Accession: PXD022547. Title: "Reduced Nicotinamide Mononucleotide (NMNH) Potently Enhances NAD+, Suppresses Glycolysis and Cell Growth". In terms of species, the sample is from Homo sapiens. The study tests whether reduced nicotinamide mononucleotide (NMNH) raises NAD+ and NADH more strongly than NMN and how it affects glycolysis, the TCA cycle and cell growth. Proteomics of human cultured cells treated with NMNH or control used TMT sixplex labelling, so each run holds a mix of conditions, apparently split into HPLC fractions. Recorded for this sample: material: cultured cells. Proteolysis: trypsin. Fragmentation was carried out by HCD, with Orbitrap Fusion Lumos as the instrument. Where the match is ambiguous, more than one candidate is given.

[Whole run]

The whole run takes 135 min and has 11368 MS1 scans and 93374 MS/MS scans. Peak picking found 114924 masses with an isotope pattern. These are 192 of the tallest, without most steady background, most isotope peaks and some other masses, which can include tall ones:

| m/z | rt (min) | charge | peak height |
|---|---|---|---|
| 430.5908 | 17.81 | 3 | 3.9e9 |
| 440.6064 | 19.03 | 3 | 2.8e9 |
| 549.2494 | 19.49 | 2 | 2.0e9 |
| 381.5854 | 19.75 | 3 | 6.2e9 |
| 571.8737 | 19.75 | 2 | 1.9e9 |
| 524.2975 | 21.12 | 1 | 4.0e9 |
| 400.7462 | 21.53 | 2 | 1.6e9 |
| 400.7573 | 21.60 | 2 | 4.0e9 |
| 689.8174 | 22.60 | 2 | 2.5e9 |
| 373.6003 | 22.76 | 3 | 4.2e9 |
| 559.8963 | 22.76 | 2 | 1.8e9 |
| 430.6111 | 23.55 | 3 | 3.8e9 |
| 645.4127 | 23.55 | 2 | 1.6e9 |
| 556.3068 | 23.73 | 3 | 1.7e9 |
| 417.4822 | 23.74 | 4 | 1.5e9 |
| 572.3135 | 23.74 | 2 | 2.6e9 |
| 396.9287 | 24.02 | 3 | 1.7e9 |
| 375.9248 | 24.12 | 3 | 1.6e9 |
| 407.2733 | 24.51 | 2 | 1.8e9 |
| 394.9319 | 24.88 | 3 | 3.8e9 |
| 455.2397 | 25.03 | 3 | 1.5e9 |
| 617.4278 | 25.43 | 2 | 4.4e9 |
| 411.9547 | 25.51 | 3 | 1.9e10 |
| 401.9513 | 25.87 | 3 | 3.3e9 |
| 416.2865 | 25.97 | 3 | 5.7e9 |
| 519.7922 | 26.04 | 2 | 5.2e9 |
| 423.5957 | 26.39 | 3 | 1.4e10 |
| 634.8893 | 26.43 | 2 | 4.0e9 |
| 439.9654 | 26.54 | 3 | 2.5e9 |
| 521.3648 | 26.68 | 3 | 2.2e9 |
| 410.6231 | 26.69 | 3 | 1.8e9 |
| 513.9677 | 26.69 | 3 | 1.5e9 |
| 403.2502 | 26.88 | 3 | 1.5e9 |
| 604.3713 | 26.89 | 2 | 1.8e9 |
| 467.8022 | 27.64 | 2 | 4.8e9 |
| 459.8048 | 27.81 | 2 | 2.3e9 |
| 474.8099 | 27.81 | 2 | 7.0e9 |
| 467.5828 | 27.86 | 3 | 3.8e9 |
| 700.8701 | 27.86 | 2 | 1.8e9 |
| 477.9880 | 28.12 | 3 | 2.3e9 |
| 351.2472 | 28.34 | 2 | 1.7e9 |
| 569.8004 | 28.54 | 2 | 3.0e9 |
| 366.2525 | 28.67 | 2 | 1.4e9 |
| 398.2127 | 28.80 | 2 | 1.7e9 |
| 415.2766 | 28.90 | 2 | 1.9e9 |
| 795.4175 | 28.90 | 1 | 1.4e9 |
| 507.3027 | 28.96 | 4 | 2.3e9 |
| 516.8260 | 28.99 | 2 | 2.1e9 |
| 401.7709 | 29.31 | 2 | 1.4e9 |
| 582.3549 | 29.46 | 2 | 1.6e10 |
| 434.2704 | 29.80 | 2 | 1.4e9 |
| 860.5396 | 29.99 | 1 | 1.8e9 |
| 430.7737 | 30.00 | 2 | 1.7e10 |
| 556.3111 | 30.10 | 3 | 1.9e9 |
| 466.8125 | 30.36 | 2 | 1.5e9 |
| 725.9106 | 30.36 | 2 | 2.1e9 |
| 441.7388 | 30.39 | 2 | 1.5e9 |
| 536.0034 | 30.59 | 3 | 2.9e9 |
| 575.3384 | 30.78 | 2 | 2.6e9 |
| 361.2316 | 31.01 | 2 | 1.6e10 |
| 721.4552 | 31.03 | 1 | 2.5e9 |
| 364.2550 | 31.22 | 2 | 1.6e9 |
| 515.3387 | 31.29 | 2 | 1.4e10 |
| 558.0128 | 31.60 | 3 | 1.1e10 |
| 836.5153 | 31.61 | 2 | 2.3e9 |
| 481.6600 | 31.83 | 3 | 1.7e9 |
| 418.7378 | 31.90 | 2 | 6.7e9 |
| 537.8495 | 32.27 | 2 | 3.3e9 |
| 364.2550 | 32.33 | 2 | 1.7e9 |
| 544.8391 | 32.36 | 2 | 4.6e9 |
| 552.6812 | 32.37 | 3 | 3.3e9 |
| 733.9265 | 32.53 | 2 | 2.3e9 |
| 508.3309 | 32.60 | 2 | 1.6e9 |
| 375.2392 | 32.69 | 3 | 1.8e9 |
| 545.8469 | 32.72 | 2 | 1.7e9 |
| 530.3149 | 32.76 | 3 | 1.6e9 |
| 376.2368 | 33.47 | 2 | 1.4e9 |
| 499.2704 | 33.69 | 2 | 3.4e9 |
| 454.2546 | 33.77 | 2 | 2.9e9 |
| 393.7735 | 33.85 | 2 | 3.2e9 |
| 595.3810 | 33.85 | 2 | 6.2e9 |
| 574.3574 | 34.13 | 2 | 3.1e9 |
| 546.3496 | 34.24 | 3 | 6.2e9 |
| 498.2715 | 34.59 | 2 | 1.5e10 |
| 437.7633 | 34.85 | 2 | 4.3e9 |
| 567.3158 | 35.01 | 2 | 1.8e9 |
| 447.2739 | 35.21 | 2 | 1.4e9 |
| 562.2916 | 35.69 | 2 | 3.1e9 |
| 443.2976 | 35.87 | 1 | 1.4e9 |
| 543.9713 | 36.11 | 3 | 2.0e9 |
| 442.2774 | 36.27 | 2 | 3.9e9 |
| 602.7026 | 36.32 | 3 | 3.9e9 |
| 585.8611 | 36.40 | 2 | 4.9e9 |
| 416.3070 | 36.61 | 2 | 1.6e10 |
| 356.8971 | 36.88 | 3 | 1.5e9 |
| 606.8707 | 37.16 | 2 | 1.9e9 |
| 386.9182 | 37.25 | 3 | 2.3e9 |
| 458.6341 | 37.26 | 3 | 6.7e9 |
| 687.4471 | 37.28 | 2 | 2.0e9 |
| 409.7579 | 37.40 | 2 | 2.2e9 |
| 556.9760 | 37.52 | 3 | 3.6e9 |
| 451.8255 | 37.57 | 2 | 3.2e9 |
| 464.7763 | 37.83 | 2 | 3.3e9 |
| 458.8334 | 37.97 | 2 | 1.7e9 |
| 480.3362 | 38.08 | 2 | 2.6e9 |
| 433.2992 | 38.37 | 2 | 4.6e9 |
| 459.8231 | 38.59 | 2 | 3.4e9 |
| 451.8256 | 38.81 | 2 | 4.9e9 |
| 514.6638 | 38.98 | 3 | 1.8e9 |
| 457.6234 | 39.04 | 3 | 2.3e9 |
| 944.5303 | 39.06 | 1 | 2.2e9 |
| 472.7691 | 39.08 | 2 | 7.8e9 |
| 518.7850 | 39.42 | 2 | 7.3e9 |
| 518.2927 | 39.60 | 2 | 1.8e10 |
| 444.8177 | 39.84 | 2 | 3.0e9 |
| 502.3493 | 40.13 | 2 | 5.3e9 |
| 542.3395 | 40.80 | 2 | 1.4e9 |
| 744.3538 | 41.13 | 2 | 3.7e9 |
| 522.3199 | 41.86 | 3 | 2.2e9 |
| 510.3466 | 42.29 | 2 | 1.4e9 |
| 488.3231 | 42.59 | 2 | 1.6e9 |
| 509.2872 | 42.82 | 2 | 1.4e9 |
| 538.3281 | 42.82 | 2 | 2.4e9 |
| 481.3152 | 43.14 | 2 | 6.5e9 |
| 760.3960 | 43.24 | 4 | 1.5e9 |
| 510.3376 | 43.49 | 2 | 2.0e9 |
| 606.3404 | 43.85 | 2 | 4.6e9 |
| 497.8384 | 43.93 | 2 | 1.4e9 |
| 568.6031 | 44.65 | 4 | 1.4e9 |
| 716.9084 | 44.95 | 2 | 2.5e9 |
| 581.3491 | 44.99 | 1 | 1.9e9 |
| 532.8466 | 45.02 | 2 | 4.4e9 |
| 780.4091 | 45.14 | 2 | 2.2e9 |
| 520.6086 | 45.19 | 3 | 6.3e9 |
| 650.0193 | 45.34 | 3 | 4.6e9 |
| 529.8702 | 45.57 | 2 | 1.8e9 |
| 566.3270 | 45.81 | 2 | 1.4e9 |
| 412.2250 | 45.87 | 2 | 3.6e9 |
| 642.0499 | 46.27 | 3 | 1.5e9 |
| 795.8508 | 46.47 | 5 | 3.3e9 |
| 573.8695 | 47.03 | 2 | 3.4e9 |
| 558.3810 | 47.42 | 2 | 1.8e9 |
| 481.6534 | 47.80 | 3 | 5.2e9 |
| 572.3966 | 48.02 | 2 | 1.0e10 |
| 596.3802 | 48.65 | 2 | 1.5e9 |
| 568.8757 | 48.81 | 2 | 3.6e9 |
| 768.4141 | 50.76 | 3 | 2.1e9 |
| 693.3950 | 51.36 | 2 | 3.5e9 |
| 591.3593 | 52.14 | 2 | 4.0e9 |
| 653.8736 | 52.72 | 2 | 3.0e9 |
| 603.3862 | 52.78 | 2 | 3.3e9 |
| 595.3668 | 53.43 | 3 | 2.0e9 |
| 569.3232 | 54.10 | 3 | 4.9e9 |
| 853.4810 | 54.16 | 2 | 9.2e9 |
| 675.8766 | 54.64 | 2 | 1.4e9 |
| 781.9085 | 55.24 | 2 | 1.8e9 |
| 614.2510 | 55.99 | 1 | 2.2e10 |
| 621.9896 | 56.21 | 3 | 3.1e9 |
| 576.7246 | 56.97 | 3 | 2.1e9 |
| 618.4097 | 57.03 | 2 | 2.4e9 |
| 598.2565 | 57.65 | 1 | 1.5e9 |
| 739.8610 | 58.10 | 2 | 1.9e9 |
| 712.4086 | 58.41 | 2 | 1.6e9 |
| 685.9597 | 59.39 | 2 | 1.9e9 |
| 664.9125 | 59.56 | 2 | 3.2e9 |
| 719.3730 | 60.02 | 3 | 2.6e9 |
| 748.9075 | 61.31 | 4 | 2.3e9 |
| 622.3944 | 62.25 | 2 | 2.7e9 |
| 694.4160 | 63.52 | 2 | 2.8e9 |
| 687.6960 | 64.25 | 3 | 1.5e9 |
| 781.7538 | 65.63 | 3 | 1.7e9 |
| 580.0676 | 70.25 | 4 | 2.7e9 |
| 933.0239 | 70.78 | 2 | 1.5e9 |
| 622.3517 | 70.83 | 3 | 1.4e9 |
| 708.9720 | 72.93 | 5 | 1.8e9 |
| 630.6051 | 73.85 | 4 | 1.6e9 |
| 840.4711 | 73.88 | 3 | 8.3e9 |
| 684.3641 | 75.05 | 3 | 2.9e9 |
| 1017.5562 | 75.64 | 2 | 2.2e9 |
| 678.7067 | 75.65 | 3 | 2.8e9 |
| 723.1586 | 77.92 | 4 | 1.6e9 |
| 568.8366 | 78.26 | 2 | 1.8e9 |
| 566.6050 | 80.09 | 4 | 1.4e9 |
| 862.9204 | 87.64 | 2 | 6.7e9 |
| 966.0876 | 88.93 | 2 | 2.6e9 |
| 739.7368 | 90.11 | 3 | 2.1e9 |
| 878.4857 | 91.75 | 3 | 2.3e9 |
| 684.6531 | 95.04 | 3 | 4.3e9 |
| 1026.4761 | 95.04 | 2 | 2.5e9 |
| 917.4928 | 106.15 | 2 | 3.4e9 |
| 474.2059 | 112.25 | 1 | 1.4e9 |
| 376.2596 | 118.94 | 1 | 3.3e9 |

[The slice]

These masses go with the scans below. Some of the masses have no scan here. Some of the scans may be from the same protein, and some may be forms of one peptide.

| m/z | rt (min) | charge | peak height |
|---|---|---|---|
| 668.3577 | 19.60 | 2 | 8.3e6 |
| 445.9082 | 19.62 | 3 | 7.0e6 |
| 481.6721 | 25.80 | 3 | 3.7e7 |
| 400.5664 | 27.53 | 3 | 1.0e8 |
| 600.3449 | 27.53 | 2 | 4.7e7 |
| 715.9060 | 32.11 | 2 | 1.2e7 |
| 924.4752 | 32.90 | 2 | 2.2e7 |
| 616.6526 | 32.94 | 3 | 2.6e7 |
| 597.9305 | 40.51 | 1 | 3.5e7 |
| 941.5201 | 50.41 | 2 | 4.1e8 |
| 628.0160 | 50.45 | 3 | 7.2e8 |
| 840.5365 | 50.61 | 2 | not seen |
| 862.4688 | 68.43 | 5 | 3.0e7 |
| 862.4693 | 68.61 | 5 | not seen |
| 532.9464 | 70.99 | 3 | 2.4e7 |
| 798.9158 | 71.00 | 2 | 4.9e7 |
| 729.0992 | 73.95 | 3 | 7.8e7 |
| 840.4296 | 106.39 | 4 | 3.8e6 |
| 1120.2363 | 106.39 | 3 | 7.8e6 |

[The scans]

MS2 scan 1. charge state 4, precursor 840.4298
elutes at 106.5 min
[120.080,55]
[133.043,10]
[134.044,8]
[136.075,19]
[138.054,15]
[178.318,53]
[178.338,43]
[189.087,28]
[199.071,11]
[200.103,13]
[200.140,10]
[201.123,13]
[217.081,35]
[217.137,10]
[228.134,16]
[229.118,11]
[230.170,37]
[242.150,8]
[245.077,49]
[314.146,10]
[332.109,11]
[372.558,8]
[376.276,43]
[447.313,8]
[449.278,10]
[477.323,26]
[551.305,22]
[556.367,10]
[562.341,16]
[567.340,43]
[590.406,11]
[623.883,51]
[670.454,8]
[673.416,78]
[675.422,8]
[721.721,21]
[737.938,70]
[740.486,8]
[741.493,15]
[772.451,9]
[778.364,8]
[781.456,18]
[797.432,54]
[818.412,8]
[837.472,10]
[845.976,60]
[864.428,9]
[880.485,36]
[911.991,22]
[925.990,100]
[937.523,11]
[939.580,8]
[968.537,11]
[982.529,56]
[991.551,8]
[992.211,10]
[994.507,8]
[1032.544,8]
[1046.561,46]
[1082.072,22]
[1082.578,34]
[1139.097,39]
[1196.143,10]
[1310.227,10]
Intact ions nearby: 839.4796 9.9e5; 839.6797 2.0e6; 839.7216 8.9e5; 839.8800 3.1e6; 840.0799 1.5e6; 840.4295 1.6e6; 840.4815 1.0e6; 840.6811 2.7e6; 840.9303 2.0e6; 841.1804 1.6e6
Peak identities:
925.99,b12²⁺
673.42,b8²⁺
737.94,b9²⁺
845.98,b11²⁺
982.53,b13²⁺
120.08,F immonium
623.88,b7²⁺
245.08,y2-H2O
1046.56,b14²⁺
567.34,b6²⁺
1139.10,b16²⁺
230.17,whole tag
217.08,int. ES
1082.58,b15²⁺ isotope
189.09,int. ES-CO
1082.07,b15²⁺
551.31,b3
136.08,Y immonium
781.46,b10²⁺
228.13,int. NL
200.10,int. QA
201.12,int. VE-CO
332.11,y3-H2O
199.07,int. ES-H2O
229.12,int. VE
314.15,int. QAN
837.47,b11-NH3²⁺
133.04,C(cam) immonium
200.14,int. NL-CO
772.45,b10-H2O²⁺
242.15,int. LQ
134.04,y1
Top candidate: (+229.16)-YGTPQK(+229.16)LVESEC(+57.02)LQANLVEMLFSED - near certain
Protein: Thioredoxin domain-containing protein 17 (TXNDC17, Q9BRA2)

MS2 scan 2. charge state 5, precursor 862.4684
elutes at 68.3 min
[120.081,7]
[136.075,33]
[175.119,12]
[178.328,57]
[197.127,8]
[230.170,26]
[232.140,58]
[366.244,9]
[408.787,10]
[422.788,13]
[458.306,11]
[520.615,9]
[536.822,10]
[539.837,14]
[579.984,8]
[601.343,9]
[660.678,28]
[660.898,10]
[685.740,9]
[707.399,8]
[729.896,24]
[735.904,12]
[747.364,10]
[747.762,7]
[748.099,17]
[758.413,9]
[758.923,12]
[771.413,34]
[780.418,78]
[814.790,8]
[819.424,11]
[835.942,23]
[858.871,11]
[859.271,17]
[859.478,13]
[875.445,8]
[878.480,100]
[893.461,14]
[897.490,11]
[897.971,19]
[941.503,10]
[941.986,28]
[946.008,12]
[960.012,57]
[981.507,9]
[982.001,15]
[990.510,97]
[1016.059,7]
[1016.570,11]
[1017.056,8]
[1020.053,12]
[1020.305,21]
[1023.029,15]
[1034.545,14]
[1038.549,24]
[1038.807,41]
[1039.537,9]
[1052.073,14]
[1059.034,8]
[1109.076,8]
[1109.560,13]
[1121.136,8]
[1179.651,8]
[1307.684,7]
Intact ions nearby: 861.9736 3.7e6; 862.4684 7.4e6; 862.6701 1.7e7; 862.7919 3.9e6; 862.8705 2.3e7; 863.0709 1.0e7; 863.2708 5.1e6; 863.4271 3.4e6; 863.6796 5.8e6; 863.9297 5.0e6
Peak identities:
878.48,b13²⁺
990.51,y16²⁺
780.42,b11²⁺
960.01,b14²⁺
771.41,b11-H2O²⁺
136.08,Y immonium
660.68,y16³⁺
941.99,y15²⁺
230.17,whole tag
729.90,b10²⁺
1038.55,y17-NH3²⁺
835.94,y13²⁺
982.00,y16-NH3²⁺
1052.07,b16²⁺
893.46,y14²⁺
735.90,y11²⁺
175.12,y1
858.87,precursor-H2O⁵⁺
536.82,b6²⁺
981.51,y16-H2O²⁺
601.34,b7²⁺
707.40,y10²⁺
1179.65,y8
197.13,int. PV
120.08,F immonium
Top candidate: (+229.16)-ATK(+229.16)SPEEGAETPVYLALLPPDAEGPHGQFVSEK(+229.16)R - very likely
Protein: Carbonyl reductase [NADPH] 1 (CBR1, P16152)

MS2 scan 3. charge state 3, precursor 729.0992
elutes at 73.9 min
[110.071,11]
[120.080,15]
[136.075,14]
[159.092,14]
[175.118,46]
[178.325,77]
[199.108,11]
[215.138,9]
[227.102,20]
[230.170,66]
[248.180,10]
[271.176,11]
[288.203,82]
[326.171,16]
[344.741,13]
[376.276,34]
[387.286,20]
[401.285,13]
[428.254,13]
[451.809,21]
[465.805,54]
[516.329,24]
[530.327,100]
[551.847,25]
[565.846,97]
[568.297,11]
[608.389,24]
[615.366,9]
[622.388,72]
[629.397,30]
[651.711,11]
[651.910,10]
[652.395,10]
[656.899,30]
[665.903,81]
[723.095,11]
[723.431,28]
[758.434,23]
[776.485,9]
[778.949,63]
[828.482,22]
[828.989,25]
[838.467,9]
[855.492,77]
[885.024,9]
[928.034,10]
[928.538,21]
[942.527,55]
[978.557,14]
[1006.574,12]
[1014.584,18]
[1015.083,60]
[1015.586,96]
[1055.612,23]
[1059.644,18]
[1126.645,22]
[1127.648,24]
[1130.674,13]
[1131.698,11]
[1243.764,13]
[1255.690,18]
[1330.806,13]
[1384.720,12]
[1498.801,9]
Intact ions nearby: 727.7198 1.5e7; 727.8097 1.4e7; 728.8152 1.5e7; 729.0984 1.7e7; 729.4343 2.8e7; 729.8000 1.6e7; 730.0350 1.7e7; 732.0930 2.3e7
Peak identities:
530.33,y4
565.85,b6²⁺
288.20,y2
665.90,b8²⁺
855.49,y7
622.39,b7²⁺
230.17,whole tag
778.95,b10²⁺
942.53,y8
465.81,b4²⁺
175.12,y1
629.40,y5
656.90,b8-H2O²⁺
723.43,precursor-NH3³⁺
828.99,b11²⁺ isotope
1127.65,y10 isotope
1055.61,y9
758.43,y6
828.48,b11²⁺
1126.65,y10
928.54,y14²⁺ isotope
227.10,int. PE
1059.64,b5
1255.69,y11
326.17,int. PEV
1330.81,b8
1243.76,b7
1130.67,b6
401.29,b3²⁺
344.74,b2²⁺
428.25,y7²⁺
1384.72,y12
199.11,int. PE-CO
723.10,precursor-H2O³⁺
568.30,int. PEVLE
271.18,y2-NH3
928.03,y14²⁺
838.47,y7-NH3
885.02,b12²⁺
Top candidate: (+229.16)-TK(+229.16)LEEALSPEVLELR - near certain
Protein: BolA-like protein 1 (BOLA1, Q9Y3E2)

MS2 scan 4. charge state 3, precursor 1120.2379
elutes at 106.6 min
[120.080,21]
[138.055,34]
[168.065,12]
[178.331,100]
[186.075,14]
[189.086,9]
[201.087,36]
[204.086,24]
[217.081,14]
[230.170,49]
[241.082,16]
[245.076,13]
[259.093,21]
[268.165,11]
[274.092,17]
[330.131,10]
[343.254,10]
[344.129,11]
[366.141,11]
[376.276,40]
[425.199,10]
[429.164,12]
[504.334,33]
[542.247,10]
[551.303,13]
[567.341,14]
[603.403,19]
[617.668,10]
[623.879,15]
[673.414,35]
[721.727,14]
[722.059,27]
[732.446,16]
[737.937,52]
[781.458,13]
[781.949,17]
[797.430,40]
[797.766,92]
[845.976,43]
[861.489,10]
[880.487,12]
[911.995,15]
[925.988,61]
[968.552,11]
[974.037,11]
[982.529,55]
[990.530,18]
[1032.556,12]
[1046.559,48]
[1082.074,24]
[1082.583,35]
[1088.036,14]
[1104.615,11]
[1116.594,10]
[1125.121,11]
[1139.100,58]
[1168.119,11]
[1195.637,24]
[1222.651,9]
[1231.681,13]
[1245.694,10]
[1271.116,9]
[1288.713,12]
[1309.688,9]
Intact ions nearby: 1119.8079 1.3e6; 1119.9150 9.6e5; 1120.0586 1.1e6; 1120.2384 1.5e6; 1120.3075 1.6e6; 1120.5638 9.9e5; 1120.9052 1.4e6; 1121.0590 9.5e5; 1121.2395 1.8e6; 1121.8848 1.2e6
The same neutral mass as scan 1, in a different charge state and at about the same time. The peaks in common include scan 1's b9²⁺, b10²⁺, b11²⁺, b12²⁺, b13²⁺, b14²⁺, b15²⁺ and b16²⁺.
Peak identities:
925.99,b12²⁺
1139.10,b16²⁺
982.53,b13²⁺
737.94,b9²⁺
230.17,whole tag
1046.56,b14²⁺
845.98,b11²⁺
673.41,b8²⁺
1082.58,b15²⁺ isotope
1082.07,b15²⁺
1195.64,b17²⁺
120.08,F immonium
623.88,b7²⁺
567.34,b6²⁺
551.30,b3
245.08,y2-H2O
781.46,b10²⁺
1309.69,b19²⁺
Top candidate: (+229.16)-YGTPQK(+229.16)LVESEC(+57.02)LQANLVEMLFSED - near certain
Protein: Thioredoxin domain-containing protein 17 (TXNDC17, Q9BRA2)

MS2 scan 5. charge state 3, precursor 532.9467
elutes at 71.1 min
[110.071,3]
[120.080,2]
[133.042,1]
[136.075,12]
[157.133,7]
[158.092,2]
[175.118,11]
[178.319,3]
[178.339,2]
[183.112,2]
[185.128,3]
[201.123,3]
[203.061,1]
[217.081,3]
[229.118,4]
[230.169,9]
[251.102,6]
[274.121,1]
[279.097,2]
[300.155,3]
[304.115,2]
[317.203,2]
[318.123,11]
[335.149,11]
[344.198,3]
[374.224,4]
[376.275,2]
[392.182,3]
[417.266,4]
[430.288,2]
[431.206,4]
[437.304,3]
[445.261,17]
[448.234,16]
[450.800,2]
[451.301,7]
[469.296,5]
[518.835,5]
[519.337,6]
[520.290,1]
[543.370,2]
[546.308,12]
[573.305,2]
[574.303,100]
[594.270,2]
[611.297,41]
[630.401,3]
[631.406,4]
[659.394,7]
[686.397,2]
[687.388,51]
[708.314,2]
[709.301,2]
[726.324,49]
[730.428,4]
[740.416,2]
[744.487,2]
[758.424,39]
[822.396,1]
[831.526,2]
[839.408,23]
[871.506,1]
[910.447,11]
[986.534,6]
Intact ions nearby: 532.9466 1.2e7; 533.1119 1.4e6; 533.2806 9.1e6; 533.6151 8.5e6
Peak identities:
574.30,b4
687.39,b5
726.32,y5
611.30,y4
758.42,b6
839.41,y6
445.26,b3
448.23,y3
546.31,a4
136.08,Y immonium
175.12,y1
910.45,y7
335.15,y2
318.12,y2-NH3
230.17,whole tag
659.39,a5
157.13,int. LA-CO
986.53,b8
251.10,int. DY-CO
730.43,a6
374.22,b2
431.21,y3-NH3
229.12,int. LD
417.27,a3
392.18,int. LDY
201.12,int. LD-CO
300.16,int. ALD
185.13,int. LA
709.30,y5-NH3
708.31,y5-H2O
158.09,y1-NH3
279.10,int. DY
594.27,y4-NH3
317.20,b1
740.42,b6-H2O
274.12,int. LC(+57.02)
133.04,C(cam) immonium
871.51,b7
Top candidate: (+229.16)-SGAELALDYLC(+57.02)R - near certain
Protein: Protein cholesin (CHLSN, Q9BRJ6)

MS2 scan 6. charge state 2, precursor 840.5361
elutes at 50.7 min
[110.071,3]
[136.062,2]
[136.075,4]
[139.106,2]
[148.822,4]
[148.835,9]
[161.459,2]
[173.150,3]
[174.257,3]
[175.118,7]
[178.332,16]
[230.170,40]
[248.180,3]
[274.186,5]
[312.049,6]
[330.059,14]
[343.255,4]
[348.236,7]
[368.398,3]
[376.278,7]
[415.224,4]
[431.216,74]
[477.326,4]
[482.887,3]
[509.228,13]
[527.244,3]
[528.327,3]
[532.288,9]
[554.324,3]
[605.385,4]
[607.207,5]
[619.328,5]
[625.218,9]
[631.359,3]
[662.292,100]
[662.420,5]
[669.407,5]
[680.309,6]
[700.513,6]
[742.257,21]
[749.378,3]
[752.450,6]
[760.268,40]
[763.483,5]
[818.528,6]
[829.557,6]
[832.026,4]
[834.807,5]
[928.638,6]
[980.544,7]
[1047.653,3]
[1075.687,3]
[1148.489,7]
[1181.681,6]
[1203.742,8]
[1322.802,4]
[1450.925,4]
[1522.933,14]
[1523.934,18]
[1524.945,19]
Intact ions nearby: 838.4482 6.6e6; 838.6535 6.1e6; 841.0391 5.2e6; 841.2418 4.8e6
Peak identities:
230.17,whole tag
1203.74,b6
376.28,y1
980.54,y6
700.51,b2
829.56,b3
928.64,b4
752.45,y4
669.41,y7²⁺
832.03,precursor-NH3²⁺
343.26,b1
605.39,y3
477.33,y2
1075.69,b5
Top candidate: (+229.16)-LK(+229.16)EVFQTK(+229.16) - very likely
Protein: Mitotic spindle assembly checkpoint protein MAD1 (MAD1L1, Q9Y6D9)

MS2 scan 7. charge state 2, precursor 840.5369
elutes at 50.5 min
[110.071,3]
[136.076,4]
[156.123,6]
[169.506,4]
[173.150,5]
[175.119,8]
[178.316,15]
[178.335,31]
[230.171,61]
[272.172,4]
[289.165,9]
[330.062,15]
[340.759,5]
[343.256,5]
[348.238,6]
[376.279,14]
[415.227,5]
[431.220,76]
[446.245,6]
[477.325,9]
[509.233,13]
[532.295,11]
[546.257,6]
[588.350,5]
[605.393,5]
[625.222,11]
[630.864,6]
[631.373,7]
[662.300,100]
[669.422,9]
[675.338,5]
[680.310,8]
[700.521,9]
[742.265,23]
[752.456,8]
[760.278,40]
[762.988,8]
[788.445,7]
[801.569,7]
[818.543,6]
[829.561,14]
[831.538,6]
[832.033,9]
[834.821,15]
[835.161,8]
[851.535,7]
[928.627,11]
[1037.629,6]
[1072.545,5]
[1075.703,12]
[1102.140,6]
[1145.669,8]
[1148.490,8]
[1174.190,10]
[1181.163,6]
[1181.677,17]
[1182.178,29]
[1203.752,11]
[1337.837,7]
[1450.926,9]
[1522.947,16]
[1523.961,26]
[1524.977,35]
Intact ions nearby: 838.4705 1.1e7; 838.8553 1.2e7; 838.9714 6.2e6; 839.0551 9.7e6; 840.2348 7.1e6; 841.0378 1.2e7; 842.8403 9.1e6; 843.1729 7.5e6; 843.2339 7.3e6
Same precursor as scan 6 and at about the same time. The peaks in common include that scan's b4, b5, b6, y1, y2, y3, y4 and y7²⁺.
Peak identities:
230.17,whole tag
376.28,y1
829.56,b3
1075.70,b5
928.63,b4
1203.75,b6
477.33,y2
700.52,b2
832.03,precursor-NH3²⁺
669.42,y7²⁺
752.46,y4
801.57,a3
851.54,y5
1337.84,y7
831.54,precursor-H2O²⁺
588.35,y3-NH3
605.39,y3
343.26,b1
Top candidate: (+229.16)-LK(+229.16)EVFQTK(+229.16) - near certain
Protein: Mitotic spindle assembly checkpoint protein MAD1 (MAD1L1, Q9Y6D9)

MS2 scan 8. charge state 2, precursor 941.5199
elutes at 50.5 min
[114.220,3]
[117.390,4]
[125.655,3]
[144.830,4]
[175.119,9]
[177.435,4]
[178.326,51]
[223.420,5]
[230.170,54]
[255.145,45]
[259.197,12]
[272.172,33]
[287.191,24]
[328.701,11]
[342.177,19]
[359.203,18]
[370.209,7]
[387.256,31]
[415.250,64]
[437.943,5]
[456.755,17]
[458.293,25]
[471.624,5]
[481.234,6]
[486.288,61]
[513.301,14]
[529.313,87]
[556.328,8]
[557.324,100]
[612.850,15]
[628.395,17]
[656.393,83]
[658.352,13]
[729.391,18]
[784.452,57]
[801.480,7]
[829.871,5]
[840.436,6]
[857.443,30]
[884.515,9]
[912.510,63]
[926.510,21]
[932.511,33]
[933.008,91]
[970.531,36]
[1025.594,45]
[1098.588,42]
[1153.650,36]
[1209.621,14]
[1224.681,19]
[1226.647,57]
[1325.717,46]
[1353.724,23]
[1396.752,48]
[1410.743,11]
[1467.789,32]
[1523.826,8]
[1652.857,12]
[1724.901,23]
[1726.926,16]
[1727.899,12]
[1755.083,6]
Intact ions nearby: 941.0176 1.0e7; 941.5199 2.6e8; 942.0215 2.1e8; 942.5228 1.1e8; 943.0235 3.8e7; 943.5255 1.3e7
Peak identities:
557.32,b4
933.01,precursor-NH3²⁺
529.31,y5
656.39,b5
415.25,b2
912.51,b7
486.29,b3
784.45,b6
1226.65,y11
230.17,whole tag
1396.75,y13
1325.72,y12
1025.59,b8
255.15,y2-NH3
1098.59,y10
970.53,y9
1153.65,b9
272.17,y2
932.51,precursor-H2O²⁺
1467.79,y14
387.26,a2
857.44,y8
458.29,a3
287.19,b1
1353.72,b11
342.18,y3-NH3
1224.68,b10
729.39,y7
359.20,y3
628.40,a5
1209.62,y11-NH3
658.35,y6
259.20,a1
1410.74,b12
175.12,y1
884.52,a7
1523.83,b13
370.21,int. QQL
Top candidate: (+229.16)-GQAAVQQLQAEGLSPR - near certain
Protein: Carbonyl reductase [NADPH] 1 (CBR1, P16152) (or a close relative)

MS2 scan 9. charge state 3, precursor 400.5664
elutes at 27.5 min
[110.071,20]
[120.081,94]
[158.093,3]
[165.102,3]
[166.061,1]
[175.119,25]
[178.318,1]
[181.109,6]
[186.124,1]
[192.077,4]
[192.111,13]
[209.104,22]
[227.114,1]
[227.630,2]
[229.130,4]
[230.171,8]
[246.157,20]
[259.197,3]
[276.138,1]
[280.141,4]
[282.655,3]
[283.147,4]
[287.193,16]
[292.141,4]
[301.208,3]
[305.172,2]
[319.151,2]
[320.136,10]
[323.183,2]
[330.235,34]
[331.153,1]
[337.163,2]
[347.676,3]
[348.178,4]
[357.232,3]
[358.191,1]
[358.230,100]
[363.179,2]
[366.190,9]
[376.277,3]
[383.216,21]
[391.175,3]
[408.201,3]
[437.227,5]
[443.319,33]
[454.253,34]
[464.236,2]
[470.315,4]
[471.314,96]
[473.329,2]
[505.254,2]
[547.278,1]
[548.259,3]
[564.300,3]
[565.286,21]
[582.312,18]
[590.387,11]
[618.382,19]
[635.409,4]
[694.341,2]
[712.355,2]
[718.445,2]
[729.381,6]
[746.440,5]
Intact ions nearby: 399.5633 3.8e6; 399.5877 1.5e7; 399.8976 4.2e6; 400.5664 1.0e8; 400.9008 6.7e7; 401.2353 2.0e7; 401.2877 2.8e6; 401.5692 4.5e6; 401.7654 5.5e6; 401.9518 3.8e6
Peak identities:
358.23,b2
471.31,b3
120.08,F immonium
454.25,y4
330.24,a2
443.32,a3
175.12,y1
209.10,int. AH
383.22,y3
565.29,y5-NH3
110.07,H immonium
246.16,y2
618.38,b4
582.31,y5
287.19,b1
192.11,y3²⁺
590.39,a4
366.19,y3-NH3
230.17,whole tag
729.38,y6
181.11,int. AH-CO
746.44,b5
437.23,y4-NH3
283.15,y5-NH3²⁺
280.14,int. AHA
229.13,y2-NH3
158.09,y1-NH3
259.20,a1
408.20,int. QAHA
337.16,int. QAH
227.63,y4²⁺
718.45,a5
712.36,y6-NH3
305.17,y8³⁺
Top candidate: (+229.16)-GALFQAHAR - near certain
Protein: Acyl-coenzyme A thioesterase 1 (ACOT1, Q86TX2) (or a close relative)

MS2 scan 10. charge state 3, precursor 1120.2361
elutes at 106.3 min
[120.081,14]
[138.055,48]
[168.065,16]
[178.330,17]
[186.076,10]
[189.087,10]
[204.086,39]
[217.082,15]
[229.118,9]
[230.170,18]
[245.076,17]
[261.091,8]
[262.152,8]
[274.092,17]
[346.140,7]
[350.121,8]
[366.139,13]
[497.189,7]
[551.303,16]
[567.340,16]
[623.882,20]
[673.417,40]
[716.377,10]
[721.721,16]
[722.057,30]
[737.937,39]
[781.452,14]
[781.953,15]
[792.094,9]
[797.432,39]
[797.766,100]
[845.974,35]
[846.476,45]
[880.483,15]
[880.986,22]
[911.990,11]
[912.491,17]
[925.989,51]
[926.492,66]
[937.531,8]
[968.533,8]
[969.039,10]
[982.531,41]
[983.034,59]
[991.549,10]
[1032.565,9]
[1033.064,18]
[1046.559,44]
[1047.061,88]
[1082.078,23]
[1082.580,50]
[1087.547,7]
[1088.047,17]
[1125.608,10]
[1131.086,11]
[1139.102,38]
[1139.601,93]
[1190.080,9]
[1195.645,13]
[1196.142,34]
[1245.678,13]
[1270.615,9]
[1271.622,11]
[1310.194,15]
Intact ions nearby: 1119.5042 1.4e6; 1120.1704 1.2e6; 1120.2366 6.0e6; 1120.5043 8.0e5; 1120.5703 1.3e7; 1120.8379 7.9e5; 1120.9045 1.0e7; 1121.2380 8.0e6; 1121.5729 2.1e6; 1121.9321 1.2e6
The same neutral mass as scan 1, in a different charge state and at about the same time. The peaks in common include scan 1's b9²⁺, b10²⁺, b11²⁺, b12²⁺, b13²⁺, b14²⁺, b15²⁺ and b16²⁺.
Peak identities:
1139.60,b16²⁺ isotope
1047.06,b14²⁺ isotope
926.49,b12²⁺ isotope
983.03,b13²⁺ isotope
925.99,b12²⁺
1082.58,b15²⁺ isotope
846.48,b11²⁺ isotope
1046.56,b14²⁺
982.53,b13²⁺
673.42,b8²⁺
737.94,b9²⁺
1139.10,b16²⁺
845.97,b11²⁺
1196.14,b17²⁺ isotope
1082.08,b15²⁺
623.88,b7²⁺
230.17,whole tag
245.08,y2-H2O
551.30,b3
567.34,b6²⁺
781.95,b10²⁺ isotope
120.08,F immonium
781.45,b10²⁺
1195.65,b17²⁺
350.12,y3
497.19,y4
Top candidate: (+229.16)-YGTPQK(+229.16)LVESEC(+57.02)LQANLVEMLFSED - near certain
Protein: Thioredoxin domain-containing protein 17 (TXNDC17, Q9BRA2)

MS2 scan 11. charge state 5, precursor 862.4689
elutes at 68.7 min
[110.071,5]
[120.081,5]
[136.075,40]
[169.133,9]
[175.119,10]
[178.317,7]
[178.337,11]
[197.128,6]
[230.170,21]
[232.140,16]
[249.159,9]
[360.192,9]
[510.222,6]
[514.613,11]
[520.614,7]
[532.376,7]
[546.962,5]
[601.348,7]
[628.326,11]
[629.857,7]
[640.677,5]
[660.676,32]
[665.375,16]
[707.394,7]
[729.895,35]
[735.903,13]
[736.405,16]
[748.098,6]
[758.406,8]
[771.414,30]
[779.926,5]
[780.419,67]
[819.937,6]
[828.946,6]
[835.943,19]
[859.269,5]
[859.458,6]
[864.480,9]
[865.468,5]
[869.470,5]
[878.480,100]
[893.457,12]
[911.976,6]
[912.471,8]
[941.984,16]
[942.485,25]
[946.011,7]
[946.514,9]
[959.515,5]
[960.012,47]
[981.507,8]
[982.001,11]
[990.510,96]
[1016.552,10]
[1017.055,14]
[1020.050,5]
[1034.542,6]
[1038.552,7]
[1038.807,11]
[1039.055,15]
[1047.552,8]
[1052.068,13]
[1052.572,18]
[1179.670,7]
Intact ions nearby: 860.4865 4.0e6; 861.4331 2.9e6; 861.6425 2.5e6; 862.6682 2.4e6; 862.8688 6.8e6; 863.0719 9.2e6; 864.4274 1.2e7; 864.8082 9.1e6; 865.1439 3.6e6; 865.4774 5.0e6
The same precursor as scan 2 and at about the same time. Recurring here: that scan's y8, y10²⁺, y11²⁺, y13²⁺, y14²⁺, y15²⁺, y16²⁺ and y16³⁺.
Peak identities:
878.48,b13²⁺
990.51,y16²⁺
780.42,b11²⁺
960.01,b14²⁺
136.08,Y immonium
729.90,b10²⁺
660.68,y16³⁺
771.41,b11-H2O²⁺
942.49,y15²⁺ isotope
230.17,whole tag
835.94,y13²⁺
1052.57,b16²⁺ isotope
665.38,b9²⁺
941.98,y15²⁺
736.41,y11²⁺ isotope
1017.06,b15²⁺ isotope
735.90,y11²⁺
1052.07,b16²⁺
893.46,y14²⁺
628.33,y15³⁺
982.00,y16-NH3²⁺
1016.55,b15²⁺
175.12,y1
169.13,int. PV-CO
360.19,int. PVY
981.51,y16-H2O²⁺
1179.67,y8
629.86,b8²⁺
707.39,y10²⁺
601.35,b7²⁺
532.38,y2
828.95,b12²⁺
510.22,int. PPDAE
819.94,b12-H2O²⁺
197.13,int. PV
869.47,b13-H2O²⁺
120.08,F immonium
110.07,H immonium
Top candidate: (+229.16)-ATK(+229.16)SPEEGAETPVYLALLPPDAEGPHGQFVSEK(+229.16)R - near certain
Protein: Carbonyl reductase [NADPH] 1 (CBR1, P16152)

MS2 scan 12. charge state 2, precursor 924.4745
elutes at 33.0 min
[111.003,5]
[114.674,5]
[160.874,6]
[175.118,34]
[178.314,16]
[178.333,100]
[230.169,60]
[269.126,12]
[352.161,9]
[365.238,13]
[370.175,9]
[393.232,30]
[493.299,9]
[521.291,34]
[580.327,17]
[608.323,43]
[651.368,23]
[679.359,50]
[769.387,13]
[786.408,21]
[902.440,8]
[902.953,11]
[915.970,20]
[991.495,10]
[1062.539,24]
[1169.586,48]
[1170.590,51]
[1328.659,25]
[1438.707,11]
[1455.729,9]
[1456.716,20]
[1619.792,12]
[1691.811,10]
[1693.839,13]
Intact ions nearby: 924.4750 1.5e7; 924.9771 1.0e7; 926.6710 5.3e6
Peak identities:
230.17,whole tag
1170.59,y11 isotope
679.36,b4
1169.59,y11
608.32,b3
521.29,b2
175.12,y1
393.23,b1
1062.54,b8
651.37,a4
786.41,y7
580.33,a3
365.24,a1
769.39,y7-NH3
269.13,int. PGN
991.50,b7
493.30,a2
Top candidate: (+229.16)-YQSAPSQAPGNTIER - near certain
Protein: Spermatogenesis-associated serine-rich protein 2 (SPATS2, Q86XZ4)

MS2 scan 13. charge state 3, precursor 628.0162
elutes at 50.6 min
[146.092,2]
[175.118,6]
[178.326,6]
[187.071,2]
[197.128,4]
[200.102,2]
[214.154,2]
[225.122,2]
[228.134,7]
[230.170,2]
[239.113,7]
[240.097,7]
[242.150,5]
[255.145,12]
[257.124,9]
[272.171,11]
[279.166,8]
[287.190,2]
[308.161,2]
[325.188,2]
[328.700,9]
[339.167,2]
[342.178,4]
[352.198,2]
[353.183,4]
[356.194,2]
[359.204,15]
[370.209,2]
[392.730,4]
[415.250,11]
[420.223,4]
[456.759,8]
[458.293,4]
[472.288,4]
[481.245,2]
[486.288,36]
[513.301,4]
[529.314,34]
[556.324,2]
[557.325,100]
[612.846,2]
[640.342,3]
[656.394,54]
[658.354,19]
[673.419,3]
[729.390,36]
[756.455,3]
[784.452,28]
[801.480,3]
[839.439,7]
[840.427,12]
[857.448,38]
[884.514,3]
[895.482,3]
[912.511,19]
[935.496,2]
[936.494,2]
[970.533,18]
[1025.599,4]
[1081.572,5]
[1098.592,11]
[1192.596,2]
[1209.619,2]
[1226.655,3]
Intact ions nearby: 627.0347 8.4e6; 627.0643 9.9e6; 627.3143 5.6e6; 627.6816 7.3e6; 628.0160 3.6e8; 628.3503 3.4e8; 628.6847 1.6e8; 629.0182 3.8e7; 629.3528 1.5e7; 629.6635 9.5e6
Same neutral mass as scan 8, at another charge and at about the same time. Shared peaks include scan 8's y3, y5, y6, y7, y8, y9, y10 and y11.
Peak identities:
557.33,b4
656.39,b5
857.45,y8
729.39,y7
486.29,b3
529.31,y5
784.45,b6
912.51,b7
658.35,y6
970.53,y9
359.20,y3
840.43,y8-NH3
255.15,y2-NH3
272.17,y2
415.25,b2
1098.59,y10
257.12,int. QQ
839.44,y8-H2O
228.13,y4-NH3²⁺
175.12,y1
242.15,int. QL
1081.57,y10-NH3
458.29,a3
342.18,y3-NH3
1025.60,b8
420.22,y8-H2O²⁺
472.29,y4
756.46,a6
884.51,a7
1226.66,y11
895.48,b7-NH3
640.34,y6-H2O
370.21,int. QQL
230.17,whole tag
187.07,int. EG
214.15,int. QL-CO
287.19,b1
356.19,y7-H2O²⁺
200.10,int. QA
1209.62,y11-NH3
Top candidate: (+229.16)-GQAAVQQLQAEGLSPR - near certain
Protein: Carbonyl reductase [NADPH] 1 (CBR1, P16152) (or a close relative)

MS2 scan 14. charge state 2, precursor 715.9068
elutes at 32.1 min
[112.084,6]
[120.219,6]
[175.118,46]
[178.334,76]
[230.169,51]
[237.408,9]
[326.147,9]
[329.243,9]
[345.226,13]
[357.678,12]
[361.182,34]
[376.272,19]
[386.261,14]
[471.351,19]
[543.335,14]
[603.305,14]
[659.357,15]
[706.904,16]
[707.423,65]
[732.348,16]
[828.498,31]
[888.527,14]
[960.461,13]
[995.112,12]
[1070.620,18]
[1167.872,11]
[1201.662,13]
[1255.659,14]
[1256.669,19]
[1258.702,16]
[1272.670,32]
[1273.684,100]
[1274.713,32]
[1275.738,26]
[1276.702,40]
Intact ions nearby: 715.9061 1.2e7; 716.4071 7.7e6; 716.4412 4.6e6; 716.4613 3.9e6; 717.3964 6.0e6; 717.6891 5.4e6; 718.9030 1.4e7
Peak identities:
230.17,whole tag
175.12,y1
361.18,y3
828.50,b5
1256.67,b9
471.35,b2
1070.62,b7
706.90,precursor-H2O²⁺
732.35,y6
659.36,y9²⁺
603.31,y5
960.46,y8
357.68,y6-H2O²⁺
Top candidate: LK(+229.16)VEELEGER - near certain
Protein: Mitotic spindle assembly checkpoint protein MAD1 (MAD1L1, Q9Y6D9)

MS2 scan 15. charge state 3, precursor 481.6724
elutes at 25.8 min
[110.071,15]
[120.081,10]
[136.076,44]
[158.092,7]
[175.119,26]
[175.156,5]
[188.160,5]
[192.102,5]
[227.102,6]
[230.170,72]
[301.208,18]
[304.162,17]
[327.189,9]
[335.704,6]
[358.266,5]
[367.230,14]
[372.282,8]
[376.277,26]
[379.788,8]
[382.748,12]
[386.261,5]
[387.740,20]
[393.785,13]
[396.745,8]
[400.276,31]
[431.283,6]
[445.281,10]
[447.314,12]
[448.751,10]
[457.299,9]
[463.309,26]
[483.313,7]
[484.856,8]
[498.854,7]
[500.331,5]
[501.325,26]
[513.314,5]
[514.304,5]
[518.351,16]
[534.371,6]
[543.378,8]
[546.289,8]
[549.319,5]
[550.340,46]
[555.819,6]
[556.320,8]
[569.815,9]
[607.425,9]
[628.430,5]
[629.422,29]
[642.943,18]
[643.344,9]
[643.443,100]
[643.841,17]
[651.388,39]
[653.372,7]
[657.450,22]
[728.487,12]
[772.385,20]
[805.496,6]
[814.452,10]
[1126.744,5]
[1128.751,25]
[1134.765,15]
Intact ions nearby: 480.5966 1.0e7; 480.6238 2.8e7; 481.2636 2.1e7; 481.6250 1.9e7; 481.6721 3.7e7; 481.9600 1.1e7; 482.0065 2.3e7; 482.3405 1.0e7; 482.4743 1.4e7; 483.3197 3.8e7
Peak identities:
230.17,whole tag
376.28,y1
657.45,y4
393.79,b3²⁺
447.31,y2
728.49,y5
543.38,y6²⁺
498.85,b5²⁺
534.37,b6²⁺
358.27,b1
Top candidate: (+229.16)-KK(+229.16)APLAK(+229.16) - toss-up; K(+229.16)K(+229.16)APLAK(+229.16) - long shot
Protein: General transcription factor IIF subunit 1 (GTF2F1, P35269), if the peptide is right

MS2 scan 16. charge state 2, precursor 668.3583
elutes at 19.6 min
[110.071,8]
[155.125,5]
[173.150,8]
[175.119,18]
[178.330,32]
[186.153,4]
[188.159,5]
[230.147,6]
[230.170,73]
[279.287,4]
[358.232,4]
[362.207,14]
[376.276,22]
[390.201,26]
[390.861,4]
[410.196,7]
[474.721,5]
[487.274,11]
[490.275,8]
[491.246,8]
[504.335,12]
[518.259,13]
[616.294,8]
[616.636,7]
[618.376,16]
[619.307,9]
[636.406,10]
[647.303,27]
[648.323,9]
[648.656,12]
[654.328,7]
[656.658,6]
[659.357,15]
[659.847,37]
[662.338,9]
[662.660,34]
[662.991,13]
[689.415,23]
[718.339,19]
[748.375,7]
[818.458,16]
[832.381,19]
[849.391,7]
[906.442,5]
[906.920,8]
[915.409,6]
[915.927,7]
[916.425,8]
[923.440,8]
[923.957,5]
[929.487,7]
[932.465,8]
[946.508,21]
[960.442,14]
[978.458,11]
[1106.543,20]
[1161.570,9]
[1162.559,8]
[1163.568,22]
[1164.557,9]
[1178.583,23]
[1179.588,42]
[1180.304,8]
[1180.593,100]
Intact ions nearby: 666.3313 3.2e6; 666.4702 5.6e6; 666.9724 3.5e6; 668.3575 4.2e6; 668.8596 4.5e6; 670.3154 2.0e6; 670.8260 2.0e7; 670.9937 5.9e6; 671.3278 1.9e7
Peak identities:
230.17,whole tag
659.85,precursor-NH3²⁺
647.30,b3
390.20,b1
689.42,y4
376.28,y1
946.51,y6
832.38,b5
718.34,b4
818.46,y5
618.38,y3
659.36,precursor-H2O²⁺
960.44,b6
362.21,a1
518.26,b2
504.34,y2
619.31,a3
929.49,y6-NH3
Top candidate: (+229.16)-C(+57.02)QEANQK(+229.16) - near certain
Protein: Mitotic spindle assembly checkpoint protein MAD1 (MAD1L1, Q9Y6D9)

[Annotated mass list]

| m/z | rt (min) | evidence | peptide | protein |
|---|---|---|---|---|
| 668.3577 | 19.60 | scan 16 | (+229.16)-C(+57.02)QEANQK(+229.16) | MAD1L1 |
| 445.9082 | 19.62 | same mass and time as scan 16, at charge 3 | (+229.16)-C(+57.02)QEANQK(+229.16) | MAD1L1 |
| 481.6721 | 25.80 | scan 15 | (+229.16)-KK(+229.16)APLAK(+229.16) (uncertain) | GTF2F1, if the peptide is right |
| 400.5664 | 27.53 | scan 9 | (+229.16)-GALFQAHAR | ACOT1 (or a close relative) |
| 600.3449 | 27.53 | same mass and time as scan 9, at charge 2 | (+229.16)-GALFQAHAR | ACOT1 (or a close relative) |
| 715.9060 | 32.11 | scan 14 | LK(+229.16)VEELEGER | MAD1L1 |
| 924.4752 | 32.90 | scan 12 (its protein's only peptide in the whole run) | (+229.16)-YQSAPSQAPGNTIER | SPATS2 (rests on one peptide) |
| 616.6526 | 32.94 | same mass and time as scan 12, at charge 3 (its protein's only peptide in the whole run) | (+229.16)-YQSAPSQAPGNTIER | SPATS2 (rests on one peptide) |
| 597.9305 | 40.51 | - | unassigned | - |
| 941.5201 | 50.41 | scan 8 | (+229.16)-GQAAVQQLQAEGLSPR | CBR1 (or a close relative) |
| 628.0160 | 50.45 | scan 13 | (+229.16)-GQAAVQQLQAEGLSPR | CBR1 (or a close relative) |
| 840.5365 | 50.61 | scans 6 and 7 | (+229.16)-LK(+229.16)EVFQTK(+229.16) | MAD1L1 |
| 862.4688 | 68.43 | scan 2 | (+229.16)-ATK(+229.16)SPEEGAETPVYLALLPPDAEGPHGQFVSEK(+229.16)R | CBR1 |
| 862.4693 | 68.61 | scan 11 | (+229.16)-ATK(+229.16)SPEEGAETPVYLALLPPDAEGPHGQFVSEK(+229.16)R | CBR1 |
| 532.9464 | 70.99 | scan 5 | (+229.16)-SGAELALDYLC(+57.02)R | CHLSN |
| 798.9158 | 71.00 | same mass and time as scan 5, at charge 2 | (+229.16)-SGAELALDYLC(+57.02)R | CHLSN |
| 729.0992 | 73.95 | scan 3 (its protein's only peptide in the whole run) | (+229.16)-TK(+229.16)LEEALSPEVLELR | BOLA1 (rests on one peptide) |
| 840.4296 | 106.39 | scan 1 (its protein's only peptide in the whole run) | (+229.16)-YGTPQK(+229.16)LVESEC(+57.02)LQANLVEMLFSED | TXNDC17 (rests on one peptide) |
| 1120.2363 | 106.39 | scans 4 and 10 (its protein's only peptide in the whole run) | (+229.16)-YGTPQK(+229.16)LVESEC(+57.02)LQANLVEMLFSED | TXNDC17 (rests on one peptide) |

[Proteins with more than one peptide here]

- Scans 2, 8, 11 and 13: 2 peptides of Carbonyl reductase [NADPH] 1 (CBR1, P16152). These scans cover residues 43-58 and 240-273 of its 277 residues. 1 of the peptides could also come from a close relative.
- Scans 6, 7, 14 and 16: 3 peptides of Mitotic spindle assembly checkpoint protein MAD1 (MAD1L1, Q9Y6D9). These scans cover residues 201-207, 503-512 and 618-625 of its 718 residues.